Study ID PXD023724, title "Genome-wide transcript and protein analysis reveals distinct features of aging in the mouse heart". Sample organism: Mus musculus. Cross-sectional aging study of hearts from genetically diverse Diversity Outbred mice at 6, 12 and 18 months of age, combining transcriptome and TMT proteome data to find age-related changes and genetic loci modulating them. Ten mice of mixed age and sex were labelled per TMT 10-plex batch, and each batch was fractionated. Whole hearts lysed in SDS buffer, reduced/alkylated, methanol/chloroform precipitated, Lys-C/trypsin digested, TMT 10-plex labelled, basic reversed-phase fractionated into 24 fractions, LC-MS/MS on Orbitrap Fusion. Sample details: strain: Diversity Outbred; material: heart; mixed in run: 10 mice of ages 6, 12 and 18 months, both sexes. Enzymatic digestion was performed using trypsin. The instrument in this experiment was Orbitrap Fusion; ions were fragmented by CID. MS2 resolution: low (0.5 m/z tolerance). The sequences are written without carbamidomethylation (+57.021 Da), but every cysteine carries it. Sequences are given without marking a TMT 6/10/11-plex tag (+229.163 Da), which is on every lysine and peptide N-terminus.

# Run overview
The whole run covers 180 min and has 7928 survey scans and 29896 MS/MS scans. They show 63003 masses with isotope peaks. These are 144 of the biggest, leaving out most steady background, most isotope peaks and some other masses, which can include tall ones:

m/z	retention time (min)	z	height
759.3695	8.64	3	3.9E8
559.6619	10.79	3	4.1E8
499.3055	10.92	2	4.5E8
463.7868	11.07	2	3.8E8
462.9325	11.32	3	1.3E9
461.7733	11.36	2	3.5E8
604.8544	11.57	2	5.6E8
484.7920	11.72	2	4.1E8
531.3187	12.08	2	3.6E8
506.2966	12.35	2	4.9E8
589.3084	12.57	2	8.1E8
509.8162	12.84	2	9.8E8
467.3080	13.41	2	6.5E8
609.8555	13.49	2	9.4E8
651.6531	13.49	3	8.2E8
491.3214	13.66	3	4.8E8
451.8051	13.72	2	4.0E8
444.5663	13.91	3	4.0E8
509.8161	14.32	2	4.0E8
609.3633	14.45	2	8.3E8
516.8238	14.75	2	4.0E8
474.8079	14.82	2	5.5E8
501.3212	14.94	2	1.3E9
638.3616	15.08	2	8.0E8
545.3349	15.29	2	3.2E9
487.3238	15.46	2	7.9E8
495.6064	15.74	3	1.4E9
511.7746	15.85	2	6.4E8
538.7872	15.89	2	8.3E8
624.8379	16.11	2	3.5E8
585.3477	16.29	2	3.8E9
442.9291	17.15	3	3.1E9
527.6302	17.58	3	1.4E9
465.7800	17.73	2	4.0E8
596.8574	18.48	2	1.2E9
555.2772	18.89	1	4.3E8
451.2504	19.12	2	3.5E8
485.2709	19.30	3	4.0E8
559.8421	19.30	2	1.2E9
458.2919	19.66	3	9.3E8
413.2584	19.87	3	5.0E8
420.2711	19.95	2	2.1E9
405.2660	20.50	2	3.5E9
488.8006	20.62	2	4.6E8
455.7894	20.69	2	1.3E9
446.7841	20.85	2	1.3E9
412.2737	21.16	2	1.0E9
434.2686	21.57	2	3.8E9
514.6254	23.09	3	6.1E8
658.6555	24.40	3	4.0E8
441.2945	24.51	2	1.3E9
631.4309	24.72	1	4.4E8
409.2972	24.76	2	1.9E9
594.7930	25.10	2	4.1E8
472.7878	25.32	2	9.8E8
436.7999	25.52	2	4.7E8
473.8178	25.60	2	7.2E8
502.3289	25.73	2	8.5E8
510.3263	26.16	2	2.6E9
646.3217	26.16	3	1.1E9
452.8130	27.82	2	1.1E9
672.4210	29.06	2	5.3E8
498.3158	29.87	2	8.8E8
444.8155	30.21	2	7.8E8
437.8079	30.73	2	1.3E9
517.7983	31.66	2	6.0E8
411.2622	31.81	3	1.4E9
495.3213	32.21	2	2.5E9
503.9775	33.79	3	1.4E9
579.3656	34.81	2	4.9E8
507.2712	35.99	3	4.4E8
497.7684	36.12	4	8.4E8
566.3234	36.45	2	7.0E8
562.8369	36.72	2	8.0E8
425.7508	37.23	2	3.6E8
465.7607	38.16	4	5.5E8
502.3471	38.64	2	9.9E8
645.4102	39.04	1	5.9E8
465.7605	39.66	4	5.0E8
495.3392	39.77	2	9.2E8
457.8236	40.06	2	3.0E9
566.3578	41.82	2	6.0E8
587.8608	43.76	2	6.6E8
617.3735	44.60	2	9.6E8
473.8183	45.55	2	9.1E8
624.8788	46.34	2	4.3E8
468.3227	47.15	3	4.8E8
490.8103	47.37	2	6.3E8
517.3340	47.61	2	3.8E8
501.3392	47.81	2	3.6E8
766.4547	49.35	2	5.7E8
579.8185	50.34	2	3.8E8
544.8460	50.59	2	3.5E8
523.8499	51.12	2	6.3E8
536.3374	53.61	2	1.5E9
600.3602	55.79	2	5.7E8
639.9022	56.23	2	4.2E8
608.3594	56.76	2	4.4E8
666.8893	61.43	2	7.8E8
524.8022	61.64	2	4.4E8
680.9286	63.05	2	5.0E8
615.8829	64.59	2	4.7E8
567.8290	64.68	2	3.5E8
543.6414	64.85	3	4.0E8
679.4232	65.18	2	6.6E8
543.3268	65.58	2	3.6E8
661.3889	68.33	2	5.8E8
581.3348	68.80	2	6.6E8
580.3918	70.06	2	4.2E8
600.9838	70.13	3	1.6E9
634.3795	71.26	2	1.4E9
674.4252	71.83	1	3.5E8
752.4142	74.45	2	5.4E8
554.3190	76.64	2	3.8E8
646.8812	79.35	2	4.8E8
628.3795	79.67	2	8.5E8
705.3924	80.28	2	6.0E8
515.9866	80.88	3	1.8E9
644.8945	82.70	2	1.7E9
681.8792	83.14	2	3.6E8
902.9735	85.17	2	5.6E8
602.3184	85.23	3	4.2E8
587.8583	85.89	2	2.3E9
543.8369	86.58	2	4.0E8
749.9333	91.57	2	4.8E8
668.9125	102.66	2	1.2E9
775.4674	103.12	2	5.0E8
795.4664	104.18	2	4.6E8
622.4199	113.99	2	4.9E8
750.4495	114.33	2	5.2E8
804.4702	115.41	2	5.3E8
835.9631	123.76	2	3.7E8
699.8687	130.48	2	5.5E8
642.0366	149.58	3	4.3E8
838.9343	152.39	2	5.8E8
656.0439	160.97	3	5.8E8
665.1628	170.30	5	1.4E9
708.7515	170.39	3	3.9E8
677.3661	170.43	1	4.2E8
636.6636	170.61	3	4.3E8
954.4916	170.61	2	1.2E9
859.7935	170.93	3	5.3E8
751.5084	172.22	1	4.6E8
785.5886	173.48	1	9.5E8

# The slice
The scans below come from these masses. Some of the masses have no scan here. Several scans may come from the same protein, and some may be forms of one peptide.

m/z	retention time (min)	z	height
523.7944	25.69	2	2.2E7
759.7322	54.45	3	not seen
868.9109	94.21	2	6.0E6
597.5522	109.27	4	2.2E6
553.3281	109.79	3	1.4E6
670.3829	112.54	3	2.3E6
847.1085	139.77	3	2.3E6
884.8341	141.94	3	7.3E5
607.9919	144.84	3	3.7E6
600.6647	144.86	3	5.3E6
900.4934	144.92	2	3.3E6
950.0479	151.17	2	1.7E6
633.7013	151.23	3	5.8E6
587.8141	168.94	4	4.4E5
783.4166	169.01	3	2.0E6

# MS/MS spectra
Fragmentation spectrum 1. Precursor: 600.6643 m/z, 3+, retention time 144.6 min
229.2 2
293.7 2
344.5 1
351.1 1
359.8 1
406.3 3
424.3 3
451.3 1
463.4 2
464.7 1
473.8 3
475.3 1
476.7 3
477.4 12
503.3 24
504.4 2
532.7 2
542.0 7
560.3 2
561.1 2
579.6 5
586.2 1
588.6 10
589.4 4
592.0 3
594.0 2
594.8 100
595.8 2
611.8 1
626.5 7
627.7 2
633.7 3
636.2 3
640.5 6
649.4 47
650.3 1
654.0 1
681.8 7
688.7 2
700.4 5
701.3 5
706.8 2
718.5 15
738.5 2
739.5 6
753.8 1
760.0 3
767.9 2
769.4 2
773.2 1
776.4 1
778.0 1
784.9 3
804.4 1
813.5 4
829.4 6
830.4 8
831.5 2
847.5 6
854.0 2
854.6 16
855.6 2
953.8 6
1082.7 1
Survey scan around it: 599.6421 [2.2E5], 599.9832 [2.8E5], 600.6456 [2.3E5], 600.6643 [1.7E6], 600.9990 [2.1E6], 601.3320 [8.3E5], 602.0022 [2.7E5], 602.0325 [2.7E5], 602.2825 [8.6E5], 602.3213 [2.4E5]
Peak annotations:
mz,ion
406.3,y3 +CAR
503.3,y4 +P
718.5,y6 +NT
847.5,y7 +E
424.3,y7++
473.8,y8++ +V
626.5,b4
739.5,b5 +L
854.6,b6 +D
953.8,b7 +V
477.4,b7++
542.0,b8++ +E
649.4,b10++ +NT
813.5,b13++ +PCA
700.4,y6-H2O
829.4,y7-H2O
830.4,y7-NH3
640.5,b10-H2O++
594.8,p-H2O+++
504.4,y4 iso1
627.7,b4 iso1
831.5,y7-NH3 iso1
855.6,b6 iso1
Top candidate: LLGILDVENTPCAR
Match probability: 99%
Close rivals: -
From: Cytochrome c oxidase assembly protein COX20, mitochondrial (Cox20, Q9D7J4)

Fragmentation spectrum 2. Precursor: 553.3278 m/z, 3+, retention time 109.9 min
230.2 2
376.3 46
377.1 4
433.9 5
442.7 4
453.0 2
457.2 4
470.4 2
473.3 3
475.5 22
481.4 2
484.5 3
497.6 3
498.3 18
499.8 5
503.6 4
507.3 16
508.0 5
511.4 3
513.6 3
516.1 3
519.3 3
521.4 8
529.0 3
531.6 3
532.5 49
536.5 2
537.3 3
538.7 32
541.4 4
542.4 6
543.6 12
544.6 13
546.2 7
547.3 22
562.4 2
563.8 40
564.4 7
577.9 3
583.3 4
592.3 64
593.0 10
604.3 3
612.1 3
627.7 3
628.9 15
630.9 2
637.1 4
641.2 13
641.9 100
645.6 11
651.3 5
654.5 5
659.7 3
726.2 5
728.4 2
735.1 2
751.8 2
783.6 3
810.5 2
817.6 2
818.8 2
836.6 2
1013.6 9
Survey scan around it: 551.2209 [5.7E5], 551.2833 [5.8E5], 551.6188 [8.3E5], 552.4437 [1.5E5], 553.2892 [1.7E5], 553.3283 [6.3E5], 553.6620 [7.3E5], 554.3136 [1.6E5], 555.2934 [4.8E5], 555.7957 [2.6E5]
Peak annotations:
mz,ion
376.3,y1 +K
475.5,y2 +V
532.5,y3 +G
645.6,y4 +L
541.4,b3 +VDP
654.5,b4 +L
783.6,b5 +E
1013.6,b7 +TE
507.3,b7++
563.8,b8++ +L
592.3,b9++ +G
641.9,b10++ +V
498.3,b7-H2O++
Top candidate: VDPLETELGVK
Match probability: 99%
Close rivals: -
From: Ubiquitin-protein ligase E3A (Ube3a, O08759)

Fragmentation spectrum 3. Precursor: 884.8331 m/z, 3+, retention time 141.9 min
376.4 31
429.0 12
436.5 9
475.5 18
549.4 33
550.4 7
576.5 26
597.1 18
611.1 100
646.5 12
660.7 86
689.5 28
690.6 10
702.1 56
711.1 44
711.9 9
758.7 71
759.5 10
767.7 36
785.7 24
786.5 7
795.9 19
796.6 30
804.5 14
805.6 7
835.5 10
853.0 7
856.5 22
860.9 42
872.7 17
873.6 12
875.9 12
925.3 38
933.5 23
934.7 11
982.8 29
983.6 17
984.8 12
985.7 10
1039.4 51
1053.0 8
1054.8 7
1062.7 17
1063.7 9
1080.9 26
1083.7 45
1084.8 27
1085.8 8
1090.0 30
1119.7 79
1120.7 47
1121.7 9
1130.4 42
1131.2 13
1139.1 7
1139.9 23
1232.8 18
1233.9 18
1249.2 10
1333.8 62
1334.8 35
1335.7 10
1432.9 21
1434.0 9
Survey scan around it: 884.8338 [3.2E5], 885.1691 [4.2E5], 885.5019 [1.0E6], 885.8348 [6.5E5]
Peak annotations:
mz,ion
376.4,y1 +K
475.5,y2 +V
576.5,y3 +T
689.5,y4 +L
804.5,y5 +D
933.5,y6 +E
1062.7,y7 +E
1119.7,y8 +G
1232.8,y9 +L
1333.8,y10 +T
1432.9,y11 +V
785.7,y12++ +H
1053.0,y17++
549.4,b3 +GVY
646.5,b4 +P
856.5,b6 +PI
429.0,b6++
1083.7,b8 +QV
611.1,b9++ +H
660.7,b10++ +V
711.1,b11++ +T
767.7,b12++ +L
860.9,b14++ +GE
925.3,b15++ +E
982.8,b16++ +D
1039.4,b17++ +L
1090.0,b18++ +T
1139.1,b19++ +V
786.5,y5-H2O
758.7,b12-H2O++
1130.4,b19-H2O++
702.1,b11-H2O++ or y17+++
550.4,b3 iso1
690.6,y4 iso1
805.6,y5 iso1
934.7,y6 iso1
1063.7,y7 iso1
1084.8,b8 iso1
1120.7,y8 iso1
1233.9,y9 iso1
1334.8,y10 iso1
1434.0,y11 iso1
Top candidate: GVYPPIQVHVTLGEEDLTVK
Match probability: 99%
Close rivals: -
From: [Pyruvate dehydrogenase (acetyl-transferring)] kinase isozyme 1, mitochondrial (Pdk1, Q8BFP9)

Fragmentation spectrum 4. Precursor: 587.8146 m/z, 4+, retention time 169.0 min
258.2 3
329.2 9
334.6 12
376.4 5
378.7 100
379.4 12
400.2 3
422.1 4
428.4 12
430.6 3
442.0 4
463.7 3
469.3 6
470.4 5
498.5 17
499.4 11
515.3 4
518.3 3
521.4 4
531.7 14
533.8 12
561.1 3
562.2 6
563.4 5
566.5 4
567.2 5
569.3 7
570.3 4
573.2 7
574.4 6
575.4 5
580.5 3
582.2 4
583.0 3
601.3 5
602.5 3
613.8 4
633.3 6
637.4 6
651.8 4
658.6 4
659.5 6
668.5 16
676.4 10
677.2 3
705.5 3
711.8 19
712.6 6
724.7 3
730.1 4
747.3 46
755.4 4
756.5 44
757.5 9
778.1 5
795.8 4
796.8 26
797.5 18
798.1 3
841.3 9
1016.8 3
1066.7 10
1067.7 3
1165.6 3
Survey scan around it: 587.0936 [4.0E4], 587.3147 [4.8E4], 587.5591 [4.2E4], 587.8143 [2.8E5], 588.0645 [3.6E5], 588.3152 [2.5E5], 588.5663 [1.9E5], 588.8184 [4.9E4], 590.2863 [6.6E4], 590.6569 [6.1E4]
Peak annotations:
mz,ion
376.4,y1 +K
659.5,y3 +PW
756.5,y4 +P
378.7,y4++
428.4,y5++ +V
841.3,y13++
668.5,b3 +YFQ
1066.7,b7
533.8,b7++
1165.6,b8 +V
676.4,b9++ +W
711.8,b10++ +A
747.3,b11++ +A
796.8,b12++ +V
757.5,y4 iso1
1067.7,b7 iso1
Top candidate: YFQPGDEVWAAVPPWK
Match probability: 99%
Close rivals: -
From: NAD(P)H oxidoreductase RTN4IP1, mitochondrial (Rtn4ip1, Q924D0)

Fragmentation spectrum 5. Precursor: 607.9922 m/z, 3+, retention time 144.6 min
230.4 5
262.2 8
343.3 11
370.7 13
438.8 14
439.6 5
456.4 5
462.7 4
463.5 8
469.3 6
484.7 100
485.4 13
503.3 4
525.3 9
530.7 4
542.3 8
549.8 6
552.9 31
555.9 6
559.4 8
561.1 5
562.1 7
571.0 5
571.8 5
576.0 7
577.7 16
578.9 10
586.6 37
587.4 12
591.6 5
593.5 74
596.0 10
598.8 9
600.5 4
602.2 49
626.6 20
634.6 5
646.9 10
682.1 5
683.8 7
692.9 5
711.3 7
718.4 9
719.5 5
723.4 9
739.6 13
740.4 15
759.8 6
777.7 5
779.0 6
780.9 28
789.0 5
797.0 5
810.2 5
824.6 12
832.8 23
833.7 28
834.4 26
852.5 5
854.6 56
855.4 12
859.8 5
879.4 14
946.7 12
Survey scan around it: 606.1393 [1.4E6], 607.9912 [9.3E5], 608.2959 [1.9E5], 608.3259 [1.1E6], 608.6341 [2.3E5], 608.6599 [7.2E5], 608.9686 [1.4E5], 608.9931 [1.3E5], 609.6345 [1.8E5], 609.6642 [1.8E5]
Relative to scan 1, the neutral mass is about 21.98 Da heavier. Shared peaks include scan 1's b4, b5, b6, y4 and y6. Shifted by that mass, divided by the ion's charge: scan 1's b8++ to 552.9, b13++ to 824.6, y8++ to 484.7.
Peak annotations:
mz,ion
503.3,y4
718.4,y6 +NT
484.7,y8++ +VE(na)
542.3,y9++ +D
598.8,y10++ +L
683.8,y12++ +GI
740.4,y13++ +L
343.3,b1 +L
456.4,b2 +L
626.6,b4 +GI
739.6,b5 +L
854.6,b6 +D
552.9,b8++ +VE(na)
789.0,b12++
824.6,b13++ +A
602.2,p-H2O+++
719.5,y6 iso1
Top candidate: LLGILDVENTPCAR with a sodium ion in place of a proton (+21.982 Da) (unlocalised)
Match probability: 90%
Close rivals: -
From: Cytochrome c oxidase assembly protein COX20, mitochondrial (Cox20, Q9D7J4)

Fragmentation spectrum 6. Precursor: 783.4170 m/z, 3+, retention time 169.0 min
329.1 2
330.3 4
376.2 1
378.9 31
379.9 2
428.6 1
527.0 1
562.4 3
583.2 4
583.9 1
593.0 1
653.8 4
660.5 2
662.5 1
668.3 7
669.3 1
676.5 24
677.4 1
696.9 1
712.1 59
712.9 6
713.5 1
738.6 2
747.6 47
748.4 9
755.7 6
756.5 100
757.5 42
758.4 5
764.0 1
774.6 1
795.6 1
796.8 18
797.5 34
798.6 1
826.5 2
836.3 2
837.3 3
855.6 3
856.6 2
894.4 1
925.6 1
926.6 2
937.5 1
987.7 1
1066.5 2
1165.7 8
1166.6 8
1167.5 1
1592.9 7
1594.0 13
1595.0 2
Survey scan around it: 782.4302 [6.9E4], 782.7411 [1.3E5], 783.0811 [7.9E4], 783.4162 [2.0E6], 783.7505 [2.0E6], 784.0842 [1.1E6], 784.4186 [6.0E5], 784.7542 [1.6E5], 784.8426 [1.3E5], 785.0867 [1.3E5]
The same neutral mass as scan 4, at another charge and at about the same time. The peaks in common include scan 4's b7, b8, b9++, b10++, b11++, b12++, y4 and y4++.
Peak annotations:
mz,ion
562.4,y2 +WK
330.3,y3++ +P
756.5,y4 +P
378.9,y4++
855.6,y5 +V
937.5,b6
1066.5,b7 +E
1165.7,b8 +V
676.5,b9++ +W
712.1,b10++ +A
747.6,b11++ +A
1592.9,b12 +V
796.8,b12++
757.5,y4 iso1
856.6,y5 iso1
Top candidate: YFQPGDEVWAAVPPWK
Match probability: 99%
Close rivals: -
From: NAD(P)H oxidoreductase RTN4IP1, mitochondrial (Rtn4ip1, Q924D0)

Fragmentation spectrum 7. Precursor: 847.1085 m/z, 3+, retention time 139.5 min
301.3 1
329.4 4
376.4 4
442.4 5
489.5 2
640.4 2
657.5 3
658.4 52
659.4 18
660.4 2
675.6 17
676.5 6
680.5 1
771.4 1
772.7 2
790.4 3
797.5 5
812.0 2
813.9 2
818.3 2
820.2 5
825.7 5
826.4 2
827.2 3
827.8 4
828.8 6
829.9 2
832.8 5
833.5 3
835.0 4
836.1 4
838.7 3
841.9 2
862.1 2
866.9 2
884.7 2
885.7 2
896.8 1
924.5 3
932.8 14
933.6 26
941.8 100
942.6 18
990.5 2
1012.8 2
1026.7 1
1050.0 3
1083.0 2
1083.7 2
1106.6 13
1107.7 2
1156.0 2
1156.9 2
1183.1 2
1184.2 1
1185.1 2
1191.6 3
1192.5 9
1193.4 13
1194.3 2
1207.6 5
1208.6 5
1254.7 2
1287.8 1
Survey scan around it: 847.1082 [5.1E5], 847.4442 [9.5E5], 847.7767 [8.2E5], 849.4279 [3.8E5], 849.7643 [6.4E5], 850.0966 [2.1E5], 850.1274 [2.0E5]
Peak annotations:
mz,ion
376.4,y1 +K
675.6,y3 +WL
828.8,y11++
941.8,y13++ +PE
329.4,b1 +V
442.4,b2 +I
658.4,b4 +TD
1012.8,b7 +PEQ
657.5,y3-H2O
932.8,y13-H2O++ or b14++
659.4,b4 iso1
676.5,y3 iso1
Top candidate: VITDPEQLQTCNVDWLK plus a sodium ion in place of a proton (+21.982 Da), site not determined
Match probability: 90%
Close rivals: -
From: D-2-hydroxyglutarate dehydrogenase, mitochondrial (D2hgdh, Q8CIM3)

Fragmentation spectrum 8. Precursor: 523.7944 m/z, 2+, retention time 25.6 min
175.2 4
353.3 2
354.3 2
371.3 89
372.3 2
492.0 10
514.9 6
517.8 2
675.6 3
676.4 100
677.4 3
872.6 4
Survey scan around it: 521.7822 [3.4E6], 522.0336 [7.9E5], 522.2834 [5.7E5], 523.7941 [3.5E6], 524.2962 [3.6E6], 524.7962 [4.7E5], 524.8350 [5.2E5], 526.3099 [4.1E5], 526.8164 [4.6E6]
Peak annotations:
mz,ion
175.2,y1 +R
371.3,y3 +PV
676.4,b4
872.6,b6 +PV
353.3,y3-H2O
514.9,p-H2O++
372.3,y3 iso1
677.4,b4 iso1
Top candidate: TMVDPVR
Match probability: 90%
Close rivals: -
From: Surfeit locus protein 1 (Surf1, P09925)

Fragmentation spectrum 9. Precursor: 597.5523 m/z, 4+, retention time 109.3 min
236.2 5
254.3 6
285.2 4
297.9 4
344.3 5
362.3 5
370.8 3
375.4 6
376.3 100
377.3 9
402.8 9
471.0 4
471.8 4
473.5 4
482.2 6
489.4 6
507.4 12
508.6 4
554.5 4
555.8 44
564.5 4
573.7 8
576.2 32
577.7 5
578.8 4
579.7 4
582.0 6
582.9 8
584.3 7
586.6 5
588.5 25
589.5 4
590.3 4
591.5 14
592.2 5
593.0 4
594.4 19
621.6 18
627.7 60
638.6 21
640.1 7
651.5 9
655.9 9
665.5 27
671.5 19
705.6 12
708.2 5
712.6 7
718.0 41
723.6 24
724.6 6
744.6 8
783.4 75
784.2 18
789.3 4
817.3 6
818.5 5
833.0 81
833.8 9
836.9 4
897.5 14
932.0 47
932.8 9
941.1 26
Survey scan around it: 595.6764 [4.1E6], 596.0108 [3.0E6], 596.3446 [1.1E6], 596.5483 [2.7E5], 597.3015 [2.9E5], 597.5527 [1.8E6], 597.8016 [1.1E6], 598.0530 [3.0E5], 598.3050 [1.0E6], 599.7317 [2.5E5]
Peak annotations:
mz,ion
376.3,y1 +K
507.4,y2 +M
594.4,y3 +S
362.3,y4++ +E
671.5,b4
718.0,b10++
783.4,b11++ +M
833.0,b12++ +V
897.5,b13++ +E
941.1,b14++ +S
489.4,y2-H2O
932.0,b14-H2O++
377.3,y1 iso1
508.6,y2 iso1
Top candidate: LAEQAERYDEMVESMK
Match probability: 90%
Close rivals: -
From: 14-3-3 protein epsilon (Ywhae, P62259)

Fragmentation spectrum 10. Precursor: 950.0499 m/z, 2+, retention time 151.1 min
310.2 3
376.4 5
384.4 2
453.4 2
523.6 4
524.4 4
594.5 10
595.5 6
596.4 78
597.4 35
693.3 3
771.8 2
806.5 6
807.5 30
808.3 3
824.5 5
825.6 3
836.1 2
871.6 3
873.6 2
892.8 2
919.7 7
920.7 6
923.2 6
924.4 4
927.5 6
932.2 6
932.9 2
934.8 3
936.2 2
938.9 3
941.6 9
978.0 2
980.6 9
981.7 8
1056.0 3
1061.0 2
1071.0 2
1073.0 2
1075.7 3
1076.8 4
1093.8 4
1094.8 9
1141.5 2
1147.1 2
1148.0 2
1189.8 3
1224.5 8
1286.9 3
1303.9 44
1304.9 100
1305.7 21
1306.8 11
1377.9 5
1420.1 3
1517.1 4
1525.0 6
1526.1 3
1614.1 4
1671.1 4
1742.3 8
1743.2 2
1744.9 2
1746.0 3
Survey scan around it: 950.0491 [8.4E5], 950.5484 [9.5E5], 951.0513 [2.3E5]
Peak annotations:
mz,ion
376.4,y1 +K
523.6,y2 +F
594.5,y3 +A
824.5,y5 +TE
980.6,y7 +GV
1093.8,y8 +L
1303.9,y10 +PI
384.4,b2 +GP
596.4,b4 +PD
693.3,b5 +P
919.7,b7 +IL
1189.8,y9-NH3
1286.9,y10-NH3
453.4,a3
597.4,b4 iso1
825.6,y5 iso1
Top candidate: GPPDPILGVTEAFK
Match probability: 99%
Close rivals: -
From: Aspartate aminotransferase, mitochondrial (Got2, P05202)

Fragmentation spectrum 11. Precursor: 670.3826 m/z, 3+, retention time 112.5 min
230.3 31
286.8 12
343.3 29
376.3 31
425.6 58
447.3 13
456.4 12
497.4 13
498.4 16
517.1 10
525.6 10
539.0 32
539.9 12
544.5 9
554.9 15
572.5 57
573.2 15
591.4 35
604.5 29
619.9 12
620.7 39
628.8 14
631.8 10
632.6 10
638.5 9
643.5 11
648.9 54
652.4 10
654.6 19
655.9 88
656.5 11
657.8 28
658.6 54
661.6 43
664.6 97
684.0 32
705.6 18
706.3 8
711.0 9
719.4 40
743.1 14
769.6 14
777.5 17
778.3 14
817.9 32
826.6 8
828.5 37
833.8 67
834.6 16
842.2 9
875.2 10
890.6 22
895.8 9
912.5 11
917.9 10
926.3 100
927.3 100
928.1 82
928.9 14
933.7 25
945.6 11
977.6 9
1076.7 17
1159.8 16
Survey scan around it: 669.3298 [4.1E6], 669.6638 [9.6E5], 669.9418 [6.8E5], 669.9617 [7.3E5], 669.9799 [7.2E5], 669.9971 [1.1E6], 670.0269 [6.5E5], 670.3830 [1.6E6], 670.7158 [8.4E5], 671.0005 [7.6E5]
Peak annotations:
mz,ion
376.3,y1 +K
572.5,y3 +PV
286.8,y3++
643.5,y4 +A
828.5,y6 +GQ
1076.7,y8 +PE(na)
539.0,y8++
620.7,y9++ +Y
777.5,y12++ +NSL
833.8,y13++ +I
343.3,b1 +L
456.4,b2 +I
933.7,b6
591.4,b8++ +PE(na)
619.9,b9++ +G
684.0,b10++ +Q
719.4,b11++ +A
817.9,b13++ +PV
664.6,p-H2O+++
Top candidate: LINSLYPEGQAPVK with a sodium ion in place of a proton (+21.982 Da); the site is not settled
Match probability: 90%
Close rivals: -
From: Transgelin-2 (Tagln2, Q9WVA4)

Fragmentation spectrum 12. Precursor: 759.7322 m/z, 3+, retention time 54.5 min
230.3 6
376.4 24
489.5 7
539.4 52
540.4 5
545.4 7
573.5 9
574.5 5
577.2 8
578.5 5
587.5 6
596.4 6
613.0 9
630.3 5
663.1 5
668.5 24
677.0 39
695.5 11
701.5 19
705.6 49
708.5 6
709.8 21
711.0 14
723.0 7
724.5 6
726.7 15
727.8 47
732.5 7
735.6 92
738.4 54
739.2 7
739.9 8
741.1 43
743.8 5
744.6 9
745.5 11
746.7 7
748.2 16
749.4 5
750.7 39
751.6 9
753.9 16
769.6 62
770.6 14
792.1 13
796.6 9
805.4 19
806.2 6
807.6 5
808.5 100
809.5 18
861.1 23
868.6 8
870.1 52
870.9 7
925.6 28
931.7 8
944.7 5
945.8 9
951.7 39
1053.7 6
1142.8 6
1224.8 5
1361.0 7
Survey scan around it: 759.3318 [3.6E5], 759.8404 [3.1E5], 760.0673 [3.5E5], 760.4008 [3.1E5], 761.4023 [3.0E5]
Peak annotations:
mz,ion
376.4,y1 +K
539.4,y2 +Y
668.5,y3 +E
769.6,y4 +T
868.6,y5 +V
925.6,y6 +G
1053.7,y7 +Q
735.6,y11++
792.1,y12++ +I
596.4,b3 +HND
695.5,b4 +V
808.5,b5 +I
577.2,b8++ +PTM(ox)
1224.8,b9 +A
613.0,b9++
677.0,b10++ +Q
705.6,b11++ +G
805.4,b13++ +VT
870.1,b14++ +E
951.7,b15++ +Y
726.7,y11-H2O++
796.6,b13-H2O++
861.1,b14-H2O++
753.9,p-H2O+++
540.4,y2 iso1
770.6,y4 iso1
809.5,b5 iso1
Top candidate: HNDVIPTM(ox)AQGVTEYK
Match probability: 99%
Close rivals: -
From: [Pyruvate dehydrogenase (acetyl-transferring)] kinase isozyme 1, mitochondrial (Pdk1, Q8BFP9)

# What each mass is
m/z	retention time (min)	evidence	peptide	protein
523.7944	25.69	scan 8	TMVDPVR	Surf1
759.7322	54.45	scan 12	HNDVIPTM(ox)AQGVTEYK	Pdk1
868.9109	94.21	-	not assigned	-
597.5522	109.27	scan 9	LAEQAERYDEMVESMK	Ywhae
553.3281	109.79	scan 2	VDPLETELGVK	Ube3a
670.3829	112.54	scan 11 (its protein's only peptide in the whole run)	LINSLYPEGQAPVK and a sodium ion in place of a proton (+21.982 Da), position not fixed by the fragments	Tagln2 (rests on one peptide)
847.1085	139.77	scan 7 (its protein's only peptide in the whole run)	VITDPEQLQTCNVDWLK with a sodium ion in place of a proton (+21.982 Da); the site is not settled	D2hgdh (rests on one peptide)
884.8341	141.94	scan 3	GVYPPIQVHVTLGEEDLTVK	Pdk1
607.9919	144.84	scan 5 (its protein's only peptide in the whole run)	LLGILDVENTPCAR + a sodium ion in place of a proton (+21.982 Da) (site open)	Cox20 (rests on one peptide)
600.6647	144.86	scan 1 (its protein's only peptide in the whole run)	LLGILDVENTPCAR	Cox20 (rests on one peptide)
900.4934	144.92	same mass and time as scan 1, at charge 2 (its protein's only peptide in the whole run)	LLGILDVENTPCAR	Cox20 (rests on one peptide)
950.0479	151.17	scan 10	GPPDPILGVTEAFK	Got2
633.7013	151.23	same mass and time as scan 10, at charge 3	GPPDPILGVTEAFK	Got2
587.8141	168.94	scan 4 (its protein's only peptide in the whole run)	YFQPGDEVWAAVPPWK	Rtn4ip1 (rests on one peptide)
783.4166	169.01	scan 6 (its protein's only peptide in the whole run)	YFQPGDEVWAAVPPWK	Rtn4ip1 (rests on one peptide)

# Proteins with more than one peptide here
- Scans 3 and 12: 2 peptides of [Pyruvate dehydrogenase (acetyl-transferring)] kinase isozyme 1, mitochondrial (Pdk1, Q8BFP9). These scans cover residues 149-164 and 294-313 of its 434 residues.